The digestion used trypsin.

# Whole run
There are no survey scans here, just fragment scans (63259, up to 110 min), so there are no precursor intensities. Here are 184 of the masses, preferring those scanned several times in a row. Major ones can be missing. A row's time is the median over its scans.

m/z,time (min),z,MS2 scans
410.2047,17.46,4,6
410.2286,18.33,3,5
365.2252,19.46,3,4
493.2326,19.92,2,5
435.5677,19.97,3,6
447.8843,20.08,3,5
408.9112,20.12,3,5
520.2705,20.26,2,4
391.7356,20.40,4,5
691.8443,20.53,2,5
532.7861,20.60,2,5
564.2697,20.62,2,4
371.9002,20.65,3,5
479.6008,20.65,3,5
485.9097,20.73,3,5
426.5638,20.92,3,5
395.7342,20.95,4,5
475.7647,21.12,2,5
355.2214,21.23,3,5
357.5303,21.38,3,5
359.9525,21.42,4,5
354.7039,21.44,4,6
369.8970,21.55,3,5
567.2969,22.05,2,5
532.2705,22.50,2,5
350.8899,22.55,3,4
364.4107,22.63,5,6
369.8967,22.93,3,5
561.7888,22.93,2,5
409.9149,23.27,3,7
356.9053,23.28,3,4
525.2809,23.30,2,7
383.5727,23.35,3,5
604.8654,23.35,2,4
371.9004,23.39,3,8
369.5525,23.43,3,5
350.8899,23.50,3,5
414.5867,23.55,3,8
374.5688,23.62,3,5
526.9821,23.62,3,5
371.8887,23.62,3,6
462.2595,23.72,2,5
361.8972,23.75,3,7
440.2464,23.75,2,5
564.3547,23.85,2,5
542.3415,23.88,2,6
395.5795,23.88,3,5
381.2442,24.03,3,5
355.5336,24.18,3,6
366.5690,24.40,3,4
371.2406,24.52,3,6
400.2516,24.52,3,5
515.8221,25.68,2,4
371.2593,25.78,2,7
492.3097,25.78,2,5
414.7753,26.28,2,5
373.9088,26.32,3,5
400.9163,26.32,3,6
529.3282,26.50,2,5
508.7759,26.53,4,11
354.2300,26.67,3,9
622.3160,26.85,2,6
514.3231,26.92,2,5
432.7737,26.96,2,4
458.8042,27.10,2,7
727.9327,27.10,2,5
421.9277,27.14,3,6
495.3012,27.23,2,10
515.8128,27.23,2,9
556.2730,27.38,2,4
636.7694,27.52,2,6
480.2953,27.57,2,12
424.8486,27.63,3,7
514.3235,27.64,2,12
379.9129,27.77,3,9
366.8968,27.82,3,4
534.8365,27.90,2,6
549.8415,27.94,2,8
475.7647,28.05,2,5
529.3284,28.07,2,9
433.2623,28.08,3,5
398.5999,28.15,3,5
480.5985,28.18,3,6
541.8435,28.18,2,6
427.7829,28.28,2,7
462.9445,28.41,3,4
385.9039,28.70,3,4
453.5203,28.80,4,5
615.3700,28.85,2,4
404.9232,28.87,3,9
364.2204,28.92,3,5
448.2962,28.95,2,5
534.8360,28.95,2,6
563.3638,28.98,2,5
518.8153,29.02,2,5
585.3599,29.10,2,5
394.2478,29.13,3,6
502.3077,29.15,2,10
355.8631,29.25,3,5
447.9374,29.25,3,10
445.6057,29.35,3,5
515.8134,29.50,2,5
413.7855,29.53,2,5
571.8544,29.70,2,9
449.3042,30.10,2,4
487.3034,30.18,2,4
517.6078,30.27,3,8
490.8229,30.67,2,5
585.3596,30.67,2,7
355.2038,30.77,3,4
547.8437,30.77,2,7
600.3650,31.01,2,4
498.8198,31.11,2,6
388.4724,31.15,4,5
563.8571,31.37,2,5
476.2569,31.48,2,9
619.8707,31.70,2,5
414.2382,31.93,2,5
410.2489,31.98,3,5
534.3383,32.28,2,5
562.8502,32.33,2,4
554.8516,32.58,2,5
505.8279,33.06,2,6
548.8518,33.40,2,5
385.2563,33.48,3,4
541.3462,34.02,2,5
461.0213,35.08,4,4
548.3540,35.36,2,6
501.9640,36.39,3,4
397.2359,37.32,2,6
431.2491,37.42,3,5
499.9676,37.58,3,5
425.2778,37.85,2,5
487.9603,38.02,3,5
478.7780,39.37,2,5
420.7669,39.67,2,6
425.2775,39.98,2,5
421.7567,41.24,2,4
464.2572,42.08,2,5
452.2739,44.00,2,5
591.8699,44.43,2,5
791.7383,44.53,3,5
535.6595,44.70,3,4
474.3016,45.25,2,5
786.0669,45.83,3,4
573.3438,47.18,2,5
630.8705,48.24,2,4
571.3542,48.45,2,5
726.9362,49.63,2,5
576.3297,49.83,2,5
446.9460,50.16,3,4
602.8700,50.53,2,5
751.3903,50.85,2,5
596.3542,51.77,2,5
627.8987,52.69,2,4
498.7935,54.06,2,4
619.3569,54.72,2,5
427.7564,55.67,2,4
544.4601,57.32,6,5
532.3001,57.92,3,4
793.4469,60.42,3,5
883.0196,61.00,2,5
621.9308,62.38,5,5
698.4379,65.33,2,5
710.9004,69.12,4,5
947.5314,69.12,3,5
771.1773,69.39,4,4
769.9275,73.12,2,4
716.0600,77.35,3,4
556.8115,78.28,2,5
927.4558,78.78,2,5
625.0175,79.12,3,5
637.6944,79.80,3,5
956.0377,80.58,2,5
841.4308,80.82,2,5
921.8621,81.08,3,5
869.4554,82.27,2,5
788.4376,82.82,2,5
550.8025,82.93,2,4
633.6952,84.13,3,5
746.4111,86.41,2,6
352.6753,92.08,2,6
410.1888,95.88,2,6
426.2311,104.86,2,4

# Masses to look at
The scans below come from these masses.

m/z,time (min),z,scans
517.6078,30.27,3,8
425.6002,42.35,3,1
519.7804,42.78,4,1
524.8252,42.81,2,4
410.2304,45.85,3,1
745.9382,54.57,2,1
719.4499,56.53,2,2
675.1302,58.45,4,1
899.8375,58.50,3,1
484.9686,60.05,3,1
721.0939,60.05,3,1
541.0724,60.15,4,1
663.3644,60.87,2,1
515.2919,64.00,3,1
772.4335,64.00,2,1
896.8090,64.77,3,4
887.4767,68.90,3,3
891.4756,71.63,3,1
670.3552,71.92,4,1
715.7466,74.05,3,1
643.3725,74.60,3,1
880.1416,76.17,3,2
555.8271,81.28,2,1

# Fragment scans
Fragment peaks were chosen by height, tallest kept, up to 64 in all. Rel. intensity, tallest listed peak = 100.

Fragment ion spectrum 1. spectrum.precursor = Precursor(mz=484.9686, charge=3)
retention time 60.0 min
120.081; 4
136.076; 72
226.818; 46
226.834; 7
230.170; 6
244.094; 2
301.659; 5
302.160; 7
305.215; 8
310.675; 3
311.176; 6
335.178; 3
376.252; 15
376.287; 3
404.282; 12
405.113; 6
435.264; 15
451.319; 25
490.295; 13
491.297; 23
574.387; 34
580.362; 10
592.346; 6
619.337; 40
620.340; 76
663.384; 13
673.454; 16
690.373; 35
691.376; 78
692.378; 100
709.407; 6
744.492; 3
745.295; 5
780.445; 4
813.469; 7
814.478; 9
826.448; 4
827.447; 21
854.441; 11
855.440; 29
Fragment ions: cleaved tag = 305.22, a1 = 376.29, b1 = 404.28, y1 = 451.32, b3 = 574.39, y2 = 580.36, b4 = 673.45, y3-NH3 = 692.38, y3 = 709.41, b5 = 744.49, y4 = 780.45
Candidate: [TMTpro]-VIGVAEEK[TMTpro] 99%

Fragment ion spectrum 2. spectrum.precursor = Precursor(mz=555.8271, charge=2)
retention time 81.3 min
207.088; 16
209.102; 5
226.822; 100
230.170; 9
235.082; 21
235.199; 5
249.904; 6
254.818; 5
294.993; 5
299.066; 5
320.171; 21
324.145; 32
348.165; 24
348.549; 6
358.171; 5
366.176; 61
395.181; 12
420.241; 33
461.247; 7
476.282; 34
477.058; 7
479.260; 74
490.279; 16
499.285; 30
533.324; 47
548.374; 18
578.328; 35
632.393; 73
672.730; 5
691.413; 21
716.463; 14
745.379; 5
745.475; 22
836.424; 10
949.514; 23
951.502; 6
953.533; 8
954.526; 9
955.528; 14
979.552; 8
Fragment ions: internal D[Dehydrated]H-CO = 207.09, internal D[Dehydrated]H = 235.08, y3-H2O = 348.17, y3 = 366.18, b1 = 420.24, y4-H2O = 461.25, y4 = 479.26, b6(2+) = 490.28, b2 = 533.32, y5 = 578.33, b3 = 632.39, y6 = 691.41, b4 = 745.48, b6 = 979.55
Candidate: [TMTpro]-DIVID[Dehydrated]HL 85%

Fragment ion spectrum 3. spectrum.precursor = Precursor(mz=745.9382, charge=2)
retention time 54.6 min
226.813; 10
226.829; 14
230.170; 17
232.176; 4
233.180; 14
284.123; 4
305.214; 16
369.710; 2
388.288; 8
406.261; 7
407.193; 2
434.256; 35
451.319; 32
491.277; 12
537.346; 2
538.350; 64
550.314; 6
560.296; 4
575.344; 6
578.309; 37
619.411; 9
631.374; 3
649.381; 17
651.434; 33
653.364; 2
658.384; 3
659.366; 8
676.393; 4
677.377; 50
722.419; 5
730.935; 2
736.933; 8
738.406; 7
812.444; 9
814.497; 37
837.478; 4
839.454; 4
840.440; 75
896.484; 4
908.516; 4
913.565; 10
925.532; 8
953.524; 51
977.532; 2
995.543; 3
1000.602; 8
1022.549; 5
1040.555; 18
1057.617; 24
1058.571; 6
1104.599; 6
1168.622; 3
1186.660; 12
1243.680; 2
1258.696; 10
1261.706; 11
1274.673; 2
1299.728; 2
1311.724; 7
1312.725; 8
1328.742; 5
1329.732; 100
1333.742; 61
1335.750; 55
Fragment ions: cleaved tag = 305.21, a1 = 406.26, internal GSVY = 407.19, b1 = 434.26, y1 = 451.32, b2 = 491.28, y2 = 538.35, a3 = 550.31, b3-H2O = 560.30, b3 = 578.31, a4 = 649.38, y3 = 651.43, b4-H2O = 659.37, b4 = 677.38, prec-H2O(2+) = 736.93, a5 = 812.44, y4 = 814.50, b5 = 840.44, y5 = 913.57, a6 = 925.53, b6 = 953.52, y6 = 1000.60, b7-H2O = 1022.55, b7 = 1040.56, y7 = 1057.62
Candidate: [TMTpro]-EGSVYISK[TMTpro] 99%

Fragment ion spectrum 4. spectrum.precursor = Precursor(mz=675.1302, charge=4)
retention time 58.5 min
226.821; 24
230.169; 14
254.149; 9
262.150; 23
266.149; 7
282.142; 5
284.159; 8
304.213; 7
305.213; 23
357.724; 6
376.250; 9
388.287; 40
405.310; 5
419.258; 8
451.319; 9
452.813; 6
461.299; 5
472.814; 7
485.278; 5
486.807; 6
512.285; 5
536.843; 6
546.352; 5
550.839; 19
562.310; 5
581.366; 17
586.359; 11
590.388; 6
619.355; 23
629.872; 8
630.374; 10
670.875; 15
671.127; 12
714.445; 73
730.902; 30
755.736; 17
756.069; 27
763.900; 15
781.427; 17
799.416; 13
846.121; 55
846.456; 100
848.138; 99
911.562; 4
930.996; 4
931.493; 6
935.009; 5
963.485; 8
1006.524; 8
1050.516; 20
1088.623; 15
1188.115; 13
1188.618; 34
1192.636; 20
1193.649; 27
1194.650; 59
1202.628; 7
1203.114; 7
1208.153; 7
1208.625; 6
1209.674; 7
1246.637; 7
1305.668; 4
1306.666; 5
Fragment ions: y2(2+) = 304.21, cleaved tag = 305.21, y4(2+) = 419.26, y1 = 451.32, b6(2+) = 486.81, y6(2+) = 512.29, b7(2+) = 550.84, b8(2+) = 586.36, y2-NH3 = 590.39, y8(2+) = 619.36, b9(2+) = 629.87, b9(2+) iso1 = 630.37, prec-NH3(4+) = 670.88, prec-NH3(4+) iso1 = 671.13, b11(2+) = 730.90, y11(2+) = 763.90, b12(2+) = 781.43, y12(2+) = 799.42, b15(2+) = 931.00, b15(2+) iso1 = 931.49
Candidate: [TMTpro]-LRELGVQASSDTIGETERK[TMTpro] 99%

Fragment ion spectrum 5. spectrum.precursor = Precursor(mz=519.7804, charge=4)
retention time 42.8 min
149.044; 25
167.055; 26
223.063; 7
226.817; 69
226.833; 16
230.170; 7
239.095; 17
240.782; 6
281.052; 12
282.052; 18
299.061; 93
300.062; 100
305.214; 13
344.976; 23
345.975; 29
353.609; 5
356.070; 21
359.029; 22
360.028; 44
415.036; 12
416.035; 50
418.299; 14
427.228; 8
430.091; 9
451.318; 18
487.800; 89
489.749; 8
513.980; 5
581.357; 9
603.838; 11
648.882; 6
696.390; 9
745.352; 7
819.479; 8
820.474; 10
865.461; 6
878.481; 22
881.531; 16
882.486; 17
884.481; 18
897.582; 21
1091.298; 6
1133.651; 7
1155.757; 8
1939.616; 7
Fragment ions: nothing assigned
Candidate: no confident match

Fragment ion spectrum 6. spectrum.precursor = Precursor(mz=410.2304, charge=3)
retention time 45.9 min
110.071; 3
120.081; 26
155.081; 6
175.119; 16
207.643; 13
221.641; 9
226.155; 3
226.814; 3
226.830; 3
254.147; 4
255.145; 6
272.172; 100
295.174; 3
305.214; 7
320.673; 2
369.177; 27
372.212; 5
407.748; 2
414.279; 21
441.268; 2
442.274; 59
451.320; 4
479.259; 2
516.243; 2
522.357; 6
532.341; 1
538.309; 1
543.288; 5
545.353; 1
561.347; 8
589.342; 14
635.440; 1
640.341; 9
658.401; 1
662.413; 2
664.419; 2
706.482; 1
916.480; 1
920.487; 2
Fragment ions: H immonium = 110.07, F immonium = 120.08, internal PG = 155.08, y1 = 175.12, b1(2+) = 221.64, y2-NH3 = 255.15, y2 = 272.17, b2(2+) = 295.17, cleaved tag = 305.21, y6(2+) = 320.67, internal PGVD = 369.18, b4(2+) = 372.21, a1 = 414.28, b1 = 442.27, b6(2+) = 479.26, y5 = 543.29, a2 = 561.35, b2 = 589.34, y6 = 640.34, a3 = 658.40
Candidate: [TMTpro]-HFPGVDPR 99%

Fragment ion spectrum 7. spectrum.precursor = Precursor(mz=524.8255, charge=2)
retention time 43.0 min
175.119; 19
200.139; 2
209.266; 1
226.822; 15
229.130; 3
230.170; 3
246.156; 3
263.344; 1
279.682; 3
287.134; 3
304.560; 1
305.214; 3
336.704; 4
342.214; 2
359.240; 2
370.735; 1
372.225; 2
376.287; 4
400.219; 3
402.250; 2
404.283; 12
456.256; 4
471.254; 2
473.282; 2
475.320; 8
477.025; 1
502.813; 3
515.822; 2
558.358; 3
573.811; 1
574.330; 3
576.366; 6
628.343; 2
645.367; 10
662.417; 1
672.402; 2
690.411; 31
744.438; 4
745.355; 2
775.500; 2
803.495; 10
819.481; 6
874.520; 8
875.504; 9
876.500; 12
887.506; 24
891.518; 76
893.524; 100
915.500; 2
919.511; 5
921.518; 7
Fragment ions: y1 = 175.12, y2-NH3 = 229.13, y2 = 246.16, internal ATN = 287.13, cleaved tag = 305.21, y3-NH3 = 342.21, y3 = 359.24, a1 = 376.29, internal ATNL = 400.22, b1 = 404.28, y4-NH3 = 456.26, y4 = 473.28, b2 = 475.32, prec-H2O(2+) = 515.82, b3-H2O = 558.36, y5 = 574.33, b3 = 576.37, y6-NH3 = 628.34, y6 = 645.37, a4 = 662.42, b4-H2O = 672.40, b4 = 690.41, a5 = 775.50, b5 = 803.50
Candidate: [TMTpro]-VATNLAR 99%

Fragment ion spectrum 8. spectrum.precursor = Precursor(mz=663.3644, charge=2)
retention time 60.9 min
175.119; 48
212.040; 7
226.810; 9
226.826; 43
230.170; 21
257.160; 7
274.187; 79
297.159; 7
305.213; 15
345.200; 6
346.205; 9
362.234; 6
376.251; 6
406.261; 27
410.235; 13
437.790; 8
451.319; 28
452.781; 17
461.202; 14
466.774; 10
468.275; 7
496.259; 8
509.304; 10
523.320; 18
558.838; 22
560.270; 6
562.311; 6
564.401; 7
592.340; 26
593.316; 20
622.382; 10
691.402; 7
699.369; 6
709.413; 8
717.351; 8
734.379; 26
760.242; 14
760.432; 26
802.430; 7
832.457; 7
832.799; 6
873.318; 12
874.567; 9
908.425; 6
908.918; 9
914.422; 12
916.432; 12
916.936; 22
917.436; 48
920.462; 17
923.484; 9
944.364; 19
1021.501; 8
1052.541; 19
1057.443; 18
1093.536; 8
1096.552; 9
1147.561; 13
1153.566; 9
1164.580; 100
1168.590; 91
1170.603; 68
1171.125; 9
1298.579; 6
Fragment ions: y1 = 175.12, y2-NH3 = 257.16, y2 = 274.19, cleaved tag = 305.21, b1 = 406.26, internal PAYE = 461.20, internal PAYEV = 560.27, b2 = 592.34, y6-NH3 = 717.35, y6 = 734.38, b4 = 760.43, y7 = 920.46, b6 = 1052.54
Candidate: [TMTpro]-TWPAYEVR 85%

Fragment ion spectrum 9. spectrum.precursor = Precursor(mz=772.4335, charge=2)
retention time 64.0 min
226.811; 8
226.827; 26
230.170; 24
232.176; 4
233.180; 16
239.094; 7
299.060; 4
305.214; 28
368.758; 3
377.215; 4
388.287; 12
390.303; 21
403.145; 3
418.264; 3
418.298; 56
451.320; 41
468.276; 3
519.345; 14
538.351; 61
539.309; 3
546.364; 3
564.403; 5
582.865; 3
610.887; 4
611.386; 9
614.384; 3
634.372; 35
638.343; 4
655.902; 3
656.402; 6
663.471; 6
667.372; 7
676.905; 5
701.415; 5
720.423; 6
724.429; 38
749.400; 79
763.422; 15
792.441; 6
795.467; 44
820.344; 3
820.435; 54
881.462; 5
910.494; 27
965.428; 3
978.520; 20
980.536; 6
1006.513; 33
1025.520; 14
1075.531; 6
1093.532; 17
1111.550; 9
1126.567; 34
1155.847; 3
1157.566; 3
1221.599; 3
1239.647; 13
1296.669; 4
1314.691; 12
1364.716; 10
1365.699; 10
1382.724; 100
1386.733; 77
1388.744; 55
Fragment ions: cleaved tag = 305.21, a1 = 390.30, internal TDDA = 403.15, b1 = 418.30, y1 = 451.32, b2 = 519.35, y2 = 538.35, b3 = 634.37, y3 = 724.43, b4 = 749.40, prec-H2O(2+) = 763.42, a5 = 792.44, y4 = 795.47, b5 = 820.44, y5 = 910.49, a6 = 978.52, b6 = 1006.51, y6 = 1025.52, b7-H2O = 1075.53, y7 = 1126.57
Candidate: [TMTpro]-LTDDAWSK[TMTpro] 99%
Likely interfering peptide: [TMTpro]-YAQVDVIK[TMTpro] [z=2] - y2 = 564.40, y3 = 663.47, b3 = 667.37, b5 = 881.46, b6 = 980.54

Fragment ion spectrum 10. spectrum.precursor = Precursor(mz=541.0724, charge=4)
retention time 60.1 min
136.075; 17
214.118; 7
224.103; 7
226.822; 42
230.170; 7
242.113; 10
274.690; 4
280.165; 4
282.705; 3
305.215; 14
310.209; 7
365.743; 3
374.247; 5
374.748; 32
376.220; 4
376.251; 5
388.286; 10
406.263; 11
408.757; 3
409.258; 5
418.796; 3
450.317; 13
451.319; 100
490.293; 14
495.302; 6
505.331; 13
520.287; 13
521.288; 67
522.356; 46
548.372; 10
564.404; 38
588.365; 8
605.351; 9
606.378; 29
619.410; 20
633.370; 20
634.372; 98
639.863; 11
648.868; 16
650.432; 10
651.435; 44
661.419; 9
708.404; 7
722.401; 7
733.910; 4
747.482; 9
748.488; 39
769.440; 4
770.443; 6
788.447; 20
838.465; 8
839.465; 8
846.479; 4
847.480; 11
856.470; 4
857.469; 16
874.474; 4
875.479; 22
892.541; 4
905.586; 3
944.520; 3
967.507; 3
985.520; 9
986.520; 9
Fragment ions: cleaved tag = 305.22, y3(2+) = 310.21, b2(2+) = 418.80, y1 = 451.32, y2-NH3 = 505.33, y2 = 522.36, b5(2+) = 605.35, y3 = 619.41, b6-H2O(2+) = 639.86, b6(2+) = 648.87, b7(2+) = 722.40
Candidate: [TMTpro]-VK[TMTpro]EDESFVPAK[TMTpro] 99%
Likely interfering peptide: [TMTpro]-TDLPGSPSLK[TMTpro] [z=3] - b2 = 521.29, y2 = 564.40, b3 = 634.37, y3 = 651.44, y4 = 748.49, b5 = 788.45, b6 = 875.48, y6 = 892.54

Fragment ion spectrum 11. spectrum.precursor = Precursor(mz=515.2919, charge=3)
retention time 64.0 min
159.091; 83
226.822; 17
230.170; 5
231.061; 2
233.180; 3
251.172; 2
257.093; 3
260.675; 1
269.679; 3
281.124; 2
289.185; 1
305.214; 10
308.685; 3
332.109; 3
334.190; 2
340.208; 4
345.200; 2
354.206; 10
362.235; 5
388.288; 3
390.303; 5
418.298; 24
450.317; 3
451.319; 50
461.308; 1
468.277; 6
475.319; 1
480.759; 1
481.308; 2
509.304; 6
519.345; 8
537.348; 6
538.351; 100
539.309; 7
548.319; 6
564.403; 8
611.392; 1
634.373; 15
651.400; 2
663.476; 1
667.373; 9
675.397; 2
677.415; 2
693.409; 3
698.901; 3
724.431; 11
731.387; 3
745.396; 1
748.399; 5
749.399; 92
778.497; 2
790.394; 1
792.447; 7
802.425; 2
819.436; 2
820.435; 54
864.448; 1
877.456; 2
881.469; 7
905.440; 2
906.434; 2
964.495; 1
The same neutral mass as scan 9, at another charge and at about the same time. The peaks in common include scan 9's b1, b2, b3, b4, b5, y1, y2 and y3.
Fragment ions: W immonium = 159.09, internal DD = 231.06, y2-H2O(2+) = 260.68, y2(2+) = 269.68, cleaved tag = 305.21, internal TDD = 332.11, y3-NH3(2+) = 354.21, a1 = 390.30, b1 = 418.30, y1 = 451.32, b2 = 519.35, y2 = 538.35, b3 = 634.37, y3 = 724.43, b4-H2O = 731.39, b4 = 749.40, a5 = 792.45, b5-H2O = 802.43, b5 = 820.44
Candidate: [TMTpro]-LTDDAWSK[TMTpro] 99%
Likely interfering peptide: [TMTpro]-YAQVDVIK[TMTpro] [z=3] - y2 = 564.40, y3 = 663.48, b3 = 667.37, y4 = 778.50, b5 = 881.47

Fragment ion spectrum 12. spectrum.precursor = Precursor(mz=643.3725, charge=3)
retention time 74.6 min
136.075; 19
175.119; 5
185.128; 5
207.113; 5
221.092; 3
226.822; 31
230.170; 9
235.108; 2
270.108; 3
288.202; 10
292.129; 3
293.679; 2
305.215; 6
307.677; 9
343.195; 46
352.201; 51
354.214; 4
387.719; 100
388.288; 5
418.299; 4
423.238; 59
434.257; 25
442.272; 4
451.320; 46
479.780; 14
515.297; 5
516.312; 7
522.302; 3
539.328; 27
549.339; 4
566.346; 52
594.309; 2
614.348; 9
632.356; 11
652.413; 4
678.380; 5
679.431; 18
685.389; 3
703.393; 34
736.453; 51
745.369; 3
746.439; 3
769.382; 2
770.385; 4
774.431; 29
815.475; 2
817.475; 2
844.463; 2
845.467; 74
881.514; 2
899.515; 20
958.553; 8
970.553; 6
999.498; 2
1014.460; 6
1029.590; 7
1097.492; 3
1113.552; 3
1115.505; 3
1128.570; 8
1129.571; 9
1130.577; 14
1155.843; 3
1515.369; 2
Fragment ions: Y immonium = 136.08, internal AL = 185.13, internal AY-CO = 207.11, internal YG = 221.09, internal AY = 235.11, internal AYG = 292.13, cleaved tag = 305.22, b1 = 434.26, y1 = 451.32, y2 = 566.35, b3-H2O = 614.35, b3 = 632.36, y3 = 679.43, b4-H2O = 685.39, b4 = 703.39, y4 = 736.45, a5 = 746.44, b5 = 774.43, a6 = 817.48, b6 = 845.47, y5 = 899.52, b7 = 958.55, y6 = 970.55, b8 = 1029.59
Candidate: [TMTpro]-EPTAAALAYGLDK[TMTpro] 99%

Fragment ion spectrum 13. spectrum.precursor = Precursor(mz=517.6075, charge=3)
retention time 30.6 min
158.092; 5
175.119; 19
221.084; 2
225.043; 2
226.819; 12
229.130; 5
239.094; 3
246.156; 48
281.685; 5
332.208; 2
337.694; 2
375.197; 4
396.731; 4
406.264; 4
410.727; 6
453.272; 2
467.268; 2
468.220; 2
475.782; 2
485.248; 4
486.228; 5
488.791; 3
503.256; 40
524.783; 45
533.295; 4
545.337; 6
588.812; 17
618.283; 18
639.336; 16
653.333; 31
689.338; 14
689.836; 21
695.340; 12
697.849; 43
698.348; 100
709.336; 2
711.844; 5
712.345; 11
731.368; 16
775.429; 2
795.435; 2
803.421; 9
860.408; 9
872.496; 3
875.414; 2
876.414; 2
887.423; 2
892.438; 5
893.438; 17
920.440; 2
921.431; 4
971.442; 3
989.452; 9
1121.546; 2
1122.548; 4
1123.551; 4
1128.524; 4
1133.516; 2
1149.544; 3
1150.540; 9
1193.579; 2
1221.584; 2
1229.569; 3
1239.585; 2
Fragment ions: y1-NH3 = 158.09, y1 = 175.12, y2-NH3 = 229.13, y2 = 246.16, b2(2+) = 281.69, b3-NH3(2+) = 337.69, y3 = 375.20, b1 = 406.26, b4(2+) = 410.73, b5(2+) = 467.27, y4-H2O = 485.25, y4-NH3 = 486.23, y4 = 503.26, b6(2+) = 524.78, b2-NH3 = 545.34, b7(2+) = 588.81, y5 = 618.28, b8(2+) = 653.33, y6 = 731.37, b4-NH3 = 803.42, y7 = 860.41, y8-H2O = 971.44, y8 = 989.45, y9-NH3 = 1128.52
Candidate: [TMTpro]-TREELDQEAR 99%

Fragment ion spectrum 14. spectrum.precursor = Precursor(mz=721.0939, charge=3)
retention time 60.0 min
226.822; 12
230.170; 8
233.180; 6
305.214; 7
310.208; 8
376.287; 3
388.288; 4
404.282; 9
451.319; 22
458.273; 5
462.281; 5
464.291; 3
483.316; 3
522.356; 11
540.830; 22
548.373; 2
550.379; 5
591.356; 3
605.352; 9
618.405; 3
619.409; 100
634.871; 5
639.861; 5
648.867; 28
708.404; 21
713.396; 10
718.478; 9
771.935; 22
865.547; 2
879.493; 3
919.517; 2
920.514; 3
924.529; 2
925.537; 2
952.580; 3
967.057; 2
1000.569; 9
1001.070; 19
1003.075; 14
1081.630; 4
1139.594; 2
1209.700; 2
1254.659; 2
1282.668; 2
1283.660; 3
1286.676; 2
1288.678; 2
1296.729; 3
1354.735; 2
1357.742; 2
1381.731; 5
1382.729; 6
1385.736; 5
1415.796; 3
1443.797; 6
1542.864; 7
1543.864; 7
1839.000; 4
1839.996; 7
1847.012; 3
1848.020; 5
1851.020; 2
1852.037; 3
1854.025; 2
Same neutral mass as scan 10, in a different charge state and at about the same time. Shared peaks include that scan's b5(2+), b6(2+), y1, y2, y3 and y3(2+).
Fragment ions: cleaved tag = 305.21, y3(2+) = 310.21, a1 = 376.29, b1 = 404.28, y1 = 451.32, b3(2+) = 483.32, y2 = 522.36, b4(2+) = 540.83, b5(2+) = 605.35, y3 = 619.41, b6-H2O(2+) = 639.86, b6(2+) = 648.87, b7-H2O(2+) = 713.40, y4 = 718.48, b8(2+) = 771.94, y5 = 865.55, y10(2+) = 879.49, y6 = 952.58, b5 = 1209.70, b6 = 1296.73, a7 = 1415.80, b7 = 1443.80, b8 = 1542.86, b8 iso1 = 1543.86
Candidate: [TMTpro]-VK[TMTpro]EDESFVPAK[TMTpro] 99%

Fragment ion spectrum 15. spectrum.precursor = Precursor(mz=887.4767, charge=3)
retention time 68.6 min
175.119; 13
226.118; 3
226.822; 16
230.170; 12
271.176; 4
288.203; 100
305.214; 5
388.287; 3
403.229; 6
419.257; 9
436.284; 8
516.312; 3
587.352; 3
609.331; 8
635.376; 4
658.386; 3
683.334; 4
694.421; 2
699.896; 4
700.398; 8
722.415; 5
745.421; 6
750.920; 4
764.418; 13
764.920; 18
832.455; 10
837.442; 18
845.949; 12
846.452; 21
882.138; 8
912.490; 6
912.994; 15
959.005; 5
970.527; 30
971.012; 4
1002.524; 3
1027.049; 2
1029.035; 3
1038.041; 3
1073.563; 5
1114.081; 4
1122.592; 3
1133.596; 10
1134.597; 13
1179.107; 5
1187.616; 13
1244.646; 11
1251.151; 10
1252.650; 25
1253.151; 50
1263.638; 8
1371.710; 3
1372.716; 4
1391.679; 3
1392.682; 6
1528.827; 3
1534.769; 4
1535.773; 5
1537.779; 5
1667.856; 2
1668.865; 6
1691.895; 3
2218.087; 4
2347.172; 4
Fragment ions: y1 = 175.12, internal PQ = 226.12, y2-NH3 = 271.18, y2 = 288.20, cleaved tag = 305.21, y3 = 403.23, b1 = 419.26, y4 = 516.31, y5 = 587.35, b2 = 609.33, b5(2+) = 635.38, y6 = 658.39, a3 = 694.42, b6(2+) = 699.90, b3 = 722.42, y7 = 745.42, b7(2+) = 764.42, b7(2+) iso1 = 764.92, b4 = 837.44, b8(2+) = 845.95, b8(2+) iso1 = 846.45, y13(2+) = 912.49, y9 = 970.53, b12-NH3(2+) = 1029.04, y10 = 1133.60, y10 iso1 = 1134.60, y12 = 1391.68
Candidate: [TMTpro]-NW[Trp->Kynurenin]IDK[TMTpro]EEYPQSAAIDLR 90%

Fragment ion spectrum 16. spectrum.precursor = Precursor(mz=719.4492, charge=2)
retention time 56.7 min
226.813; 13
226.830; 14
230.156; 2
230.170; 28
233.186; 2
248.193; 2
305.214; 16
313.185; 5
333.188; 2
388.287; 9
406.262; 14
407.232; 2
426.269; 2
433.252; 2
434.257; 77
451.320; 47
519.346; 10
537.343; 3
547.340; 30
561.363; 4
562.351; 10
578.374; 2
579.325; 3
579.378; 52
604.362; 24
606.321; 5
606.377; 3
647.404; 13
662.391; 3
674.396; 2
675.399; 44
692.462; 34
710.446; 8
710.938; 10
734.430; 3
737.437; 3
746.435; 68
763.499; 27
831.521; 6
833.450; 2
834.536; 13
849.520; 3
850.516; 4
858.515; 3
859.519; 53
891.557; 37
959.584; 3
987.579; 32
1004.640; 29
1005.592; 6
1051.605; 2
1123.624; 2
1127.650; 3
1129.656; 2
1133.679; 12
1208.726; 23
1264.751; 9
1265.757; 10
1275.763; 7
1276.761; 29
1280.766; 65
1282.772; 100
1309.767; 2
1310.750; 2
Fragment ions: cleaved tag = 305.21, internal AIQ = 313.19, a1 = 406.26, b1 = 434.26, y1 = 451.32, a2 = 519.35, b2 = 547.34, y2-H2O = 561.36, y2-NH3 = 562.35, y2 = 579.38, b3 = 604.36, a4 = 647.40, b4 = 675.40, y3 = 692.46, prec-H2O(2+) = 710.45, prec-NH3(2+) = 710.94, b5 = 746.44, y4 = 763.50, a6 = 831.52, y5 = 834.54, b6 = 859.52, y6 = 891.56, a7 = 959.58, b7 = 987.58, y7 = 1004.64
Candidate: [TMTpro]-EIGAAIQK[TMTpro] 99%

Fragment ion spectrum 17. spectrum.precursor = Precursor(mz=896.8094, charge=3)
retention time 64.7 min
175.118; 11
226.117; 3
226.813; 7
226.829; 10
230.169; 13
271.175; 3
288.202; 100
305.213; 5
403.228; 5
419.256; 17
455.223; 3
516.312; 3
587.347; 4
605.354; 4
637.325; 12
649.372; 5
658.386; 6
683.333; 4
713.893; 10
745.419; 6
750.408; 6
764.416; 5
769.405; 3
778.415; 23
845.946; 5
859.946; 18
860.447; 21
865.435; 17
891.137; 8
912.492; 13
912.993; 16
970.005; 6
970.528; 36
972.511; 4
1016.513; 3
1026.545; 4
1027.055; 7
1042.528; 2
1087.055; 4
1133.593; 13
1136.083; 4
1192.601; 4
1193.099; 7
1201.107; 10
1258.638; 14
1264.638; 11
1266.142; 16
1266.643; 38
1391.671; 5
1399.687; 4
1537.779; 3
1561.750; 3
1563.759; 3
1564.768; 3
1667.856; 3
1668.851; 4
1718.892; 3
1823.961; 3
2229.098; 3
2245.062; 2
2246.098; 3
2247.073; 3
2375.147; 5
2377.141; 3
Against scan 15, the neutral mass is about 28.00 Da heavier. Recurring here: that scan's y4, y5, y6, y7, y9, y10, y12 and y13(2+). Moved by the same mass, divided by the ion's charge: that scan's b2 to 637.33, b3 to 750.41, b4 to 865.44, b5(2+) to 649.37, b6(2+) to 713.89.
Fragment ions: y1 = 175.12, internal PQ = 226.12, y2-NH3 = 271.18, y2 = 288.20, cleaved tag = 305.21, y3 = 403.23, b1 = 419.26, internal PQSAA = 455.22, y4 = 516.31, y5 = 587.35, b2 = 637.33, b5(2+) = 649.37, y6 = 658.39, b6(2+) = 713.89, y7 = 745.42, b3 = 750.41, b7-H2O(2+) = 769.41, b7(2+) = 778.42, b8(2+) = 859.95, b8(2+) iso1 = 860.45, b4 = 865.44, prec-NH3(3+) = 891.14, y13(2+) = 912.49, y13(2+) iso1 = 912.99, y14(2+) = 970.01, y9 = 970.53, y15(2+) = 1026.55, y15(2+) iso1 = 1027.06, b12-H2O(2+) = 1042.53, b13(2+) = 1087.06, y10 = 1133.59, b15-NH3(2+) = 1192.60, b15-NH3(2+) iso1 = 1193.10, b15(2+) = 1201.11, y12 = 1391.67, b8 = 1718.89
Candidate: [TMTpro]-NW[Dioxidation]IDK[TMTpro]EEYPQSAAIDLR 90%

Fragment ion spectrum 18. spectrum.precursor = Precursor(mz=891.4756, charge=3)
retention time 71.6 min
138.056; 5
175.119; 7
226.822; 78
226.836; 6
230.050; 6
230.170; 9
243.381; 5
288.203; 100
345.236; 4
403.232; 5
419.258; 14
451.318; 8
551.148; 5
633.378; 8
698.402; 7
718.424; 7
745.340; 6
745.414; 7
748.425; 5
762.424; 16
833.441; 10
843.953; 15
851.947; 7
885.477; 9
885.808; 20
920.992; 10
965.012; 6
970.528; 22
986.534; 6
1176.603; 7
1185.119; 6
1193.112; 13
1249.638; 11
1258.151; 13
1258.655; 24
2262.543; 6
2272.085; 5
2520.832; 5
Compared with scan 15, this peptide measures about 12.00 Da heavier. Shared peaks include that scan's b1, y1, y2, y3 and y7.
Fragment ions: y1 = 175.12, y2 = 288.20, y3 = 403.23, b1 = 419.26, b5(2+) = 633.38, b3 = 718.42, y7 = 745.41, b7(2+) = 762.42, b4 = 833.44, b8(2+) = 843.95, prec-H2O(3+) = 885.48, prec-NH3(3+) = 885.81, y9 = 986.53, b15(2+) = 1193.11, b16(2+) = 1249.64
Candidate: [TMTpro]-NWIDK[TMTpro]EEYP[Oxidation]QSAAIDLR 70%

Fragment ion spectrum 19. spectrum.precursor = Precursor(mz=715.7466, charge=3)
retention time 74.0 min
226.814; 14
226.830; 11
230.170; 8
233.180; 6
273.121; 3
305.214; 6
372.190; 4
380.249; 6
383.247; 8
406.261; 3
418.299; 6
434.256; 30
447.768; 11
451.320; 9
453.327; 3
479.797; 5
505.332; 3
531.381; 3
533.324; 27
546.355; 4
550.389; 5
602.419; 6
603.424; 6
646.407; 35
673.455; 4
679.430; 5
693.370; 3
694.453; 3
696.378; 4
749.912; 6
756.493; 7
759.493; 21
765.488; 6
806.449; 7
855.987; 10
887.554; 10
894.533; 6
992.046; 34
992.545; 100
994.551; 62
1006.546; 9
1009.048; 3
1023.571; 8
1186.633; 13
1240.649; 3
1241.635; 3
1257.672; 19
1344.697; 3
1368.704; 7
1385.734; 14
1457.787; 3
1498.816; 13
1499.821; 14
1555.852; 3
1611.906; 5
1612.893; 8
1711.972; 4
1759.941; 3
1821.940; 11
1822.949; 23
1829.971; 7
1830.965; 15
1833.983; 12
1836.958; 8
Fragment ions: cleaved tag = 305.21, y4(2+) = 383.25, a1 = 406.26, b1 = 434.26, y5(2+) = 447.77, a2 = 505.33, b2 = 533.32, b3 = 646.41, y9(2+) = 693.37, y3 = 694.45, y10(2+) = 749.91, b4 = 759.49, y4 = 765.49, y11(2+) = 806.45, y12(2+) = 855.99, b5 = 887.55, y5 = 894.53, y6-NH3 = 1006.55, y6 = 1023.57, y7 = 1186.63, y8-NH3 = 1240.65, y8 = 1257.67, y9-NH3 = 1368.70, y9 = 1385.73, y10 = 1498.82, y10 iso1 = 1499.82, y11 = 1611.91
Candidate: [TMTpro]-EVILQAYEEASK[TMTpro]R via the M+1 peak 99%

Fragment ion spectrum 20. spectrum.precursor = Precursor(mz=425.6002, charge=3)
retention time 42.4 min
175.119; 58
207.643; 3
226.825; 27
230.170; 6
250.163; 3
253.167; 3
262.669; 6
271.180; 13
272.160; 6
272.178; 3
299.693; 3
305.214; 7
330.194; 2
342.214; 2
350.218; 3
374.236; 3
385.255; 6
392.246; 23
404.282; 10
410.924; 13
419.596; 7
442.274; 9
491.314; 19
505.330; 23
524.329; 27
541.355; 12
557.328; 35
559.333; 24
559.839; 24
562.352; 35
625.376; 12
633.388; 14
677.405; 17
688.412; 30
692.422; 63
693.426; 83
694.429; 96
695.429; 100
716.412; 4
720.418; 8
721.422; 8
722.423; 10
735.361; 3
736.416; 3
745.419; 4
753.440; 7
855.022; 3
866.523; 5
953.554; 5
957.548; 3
Fragment ions: y1 = 175.12, y4-NH3(2+) = 262.67, y4(2+) = 271.18, cleaved tag = 305.21, b1 = 392.25, prec-H2O(3+) = 419.60, y7(2+) = 442.27, b2 = 505.33, y4-NH3 = 524.33, y4 = 541.36, y5-NH3 = 625.38, b3 = 633.39, y6-NH3 = 753.44, y7-NH3 = 866.52
Candidate: [TMTpro]-SLQTPLRR 85%

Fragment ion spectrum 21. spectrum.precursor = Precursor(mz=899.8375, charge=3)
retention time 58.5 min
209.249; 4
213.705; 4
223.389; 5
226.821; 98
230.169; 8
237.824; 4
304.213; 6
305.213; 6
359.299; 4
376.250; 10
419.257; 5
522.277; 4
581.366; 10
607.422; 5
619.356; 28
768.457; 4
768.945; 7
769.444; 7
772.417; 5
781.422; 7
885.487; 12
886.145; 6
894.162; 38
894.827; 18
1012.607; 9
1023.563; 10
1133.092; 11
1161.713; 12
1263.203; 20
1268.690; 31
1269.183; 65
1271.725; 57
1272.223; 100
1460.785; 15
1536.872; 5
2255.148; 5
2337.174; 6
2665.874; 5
Same neutral mass as scan 4, in a different charge state and at about the same time. Recurring here: that scan's b12(2+), y2(2+), y4(2+) and y8(2+).
Fragment ions: y2(2+) = 304.21, cleaved tag = 305.21, y4(2+) = 419.26, y2 = 607.42, y8(2+) = 619.36, b12-H2O(2+) = 772.42, b12(2+) = 781.42, prec-NH3(3+) = 894.16, y6 = 1023.56, b11 = 1460.79
Candidate: [TMTpro]-LRELGVQASSDTIGETERK[TMTpro] 90%

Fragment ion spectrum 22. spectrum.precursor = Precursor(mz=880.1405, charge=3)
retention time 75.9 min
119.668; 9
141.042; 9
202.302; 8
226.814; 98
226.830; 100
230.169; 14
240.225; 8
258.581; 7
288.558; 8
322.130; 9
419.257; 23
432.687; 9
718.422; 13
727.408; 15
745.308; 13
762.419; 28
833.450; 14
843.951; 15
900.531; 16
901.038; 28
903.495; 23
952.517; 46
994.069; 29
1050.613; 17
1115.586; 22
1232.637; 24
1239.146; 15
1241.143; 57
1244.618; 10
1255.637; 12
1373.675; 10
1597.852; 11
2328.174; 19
Fragment ions: b1 = 419.26, b3 = 718.42, y7 = 727.41, b7(2+) = 762.42, b4 = 833.45, b8(2+) = 843.95, y13(2+) = 903.50, y9 = 952.52, y10 = 1115.59, b16(2+) = 1232.64, y11 = 1244.62, y12 = 1373.68
Candidate: [TMTpro]-NWIDK[TMTpro]EEYPQSAAID[Dehydrated]LR 55%; alternatively [TMTpro]-NWIDK[TMTpro]EEYPQS[Dehydrated]AAIDLR 30%

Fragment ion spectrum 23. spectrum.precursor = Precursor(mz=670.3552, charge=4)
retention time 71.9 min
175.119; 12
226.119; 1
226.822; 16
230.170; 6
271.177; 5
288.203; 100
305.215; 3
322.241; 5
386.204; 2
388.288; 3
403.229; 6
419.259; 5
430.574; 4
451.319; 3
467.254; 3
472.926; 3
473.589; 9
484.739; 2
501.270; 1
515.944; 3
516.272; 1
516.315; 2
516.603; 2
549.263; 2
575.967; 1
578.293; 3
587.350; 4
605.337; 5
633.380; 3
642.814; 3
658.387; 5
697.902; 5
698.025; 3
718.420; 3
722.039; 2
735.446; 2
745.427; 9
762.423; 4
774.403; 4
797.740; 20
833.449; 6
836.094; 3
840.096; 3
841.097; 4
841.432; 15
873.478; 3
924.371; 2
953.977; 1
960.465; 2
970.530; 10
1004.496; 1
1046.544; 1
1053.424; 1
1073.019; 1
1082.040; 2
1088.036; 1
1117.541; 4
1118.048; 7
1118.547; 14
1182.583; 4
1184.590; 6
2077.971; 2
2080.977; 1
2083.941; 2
Fragment ions: nothing assigned
Candidate: none found

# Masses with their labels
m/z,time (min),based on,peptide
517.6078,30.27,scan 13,[TMTpro]-TREELDQEAR
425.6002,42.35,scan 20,[TMTpro]-SLQTPLRR
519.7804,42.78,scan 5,unknown
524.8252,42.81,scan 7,[TMTpro]-VATNLAR
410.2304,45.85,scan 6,[TMTpro]-HFPGVDPR
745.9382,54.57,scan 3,[TMTpro]-EGSVYISK[TMTpro]
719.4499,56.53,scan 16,[TMTpro]-EIGAAIQK[TMTpro]
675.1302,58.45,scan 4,[TMTpro]-LRELGVQASSDTIGETERK[TMTpro]
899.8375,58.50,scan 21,[TMTpro]-LRELGVQASSDTIGETERK[TMTpro]
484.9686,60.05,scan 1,[TMTpro]-VIGVAEEK[TMTpro]
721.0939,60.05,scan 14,[TMTpro]-VK[TMTpro]EDESFVPAK[TMTpro]
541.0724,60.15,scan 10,[TMTpro]-VK[TMTpro]EDESFVPAK[TMTpro]
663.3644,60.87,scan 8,[TMTpro]-TWPAYEVR
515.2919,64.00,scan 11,[TMTpro]-LTDDAWSK[TMTpro]
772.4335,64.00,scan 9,[TMTpro]-LTDDAWSK[TMTpro]
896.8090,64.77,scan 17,[TMTpro]-NW[Dioxidation]IDK[TMTpro]EEYPQSAAIDLR
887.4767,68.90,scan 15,[TMTpro]-NW[Trp->Kynurenin]IDK[TMTpro]EEYPQSAAIDLR
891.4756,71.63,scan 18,[TMTpro]-NWIDK[TMTpro]EEYP[Oxidation]QSAAIDLR (uncertain)
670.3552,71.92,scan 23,unknown
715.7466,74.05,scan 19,[TMTpro]-EVILQAYEEASK[TMTpro]R via the M+1 peak
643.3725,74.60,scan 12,[TMTpro]-EPTAAALAYGLDK[TMTpro]
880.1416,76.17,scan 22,[TMTpro]-NWIDK[TMTpro]EEYPQSAAID[Dehydrated]LR (site uncertain)
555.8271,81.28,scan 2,[TMTpro]-DIVID[Dehydrated]HL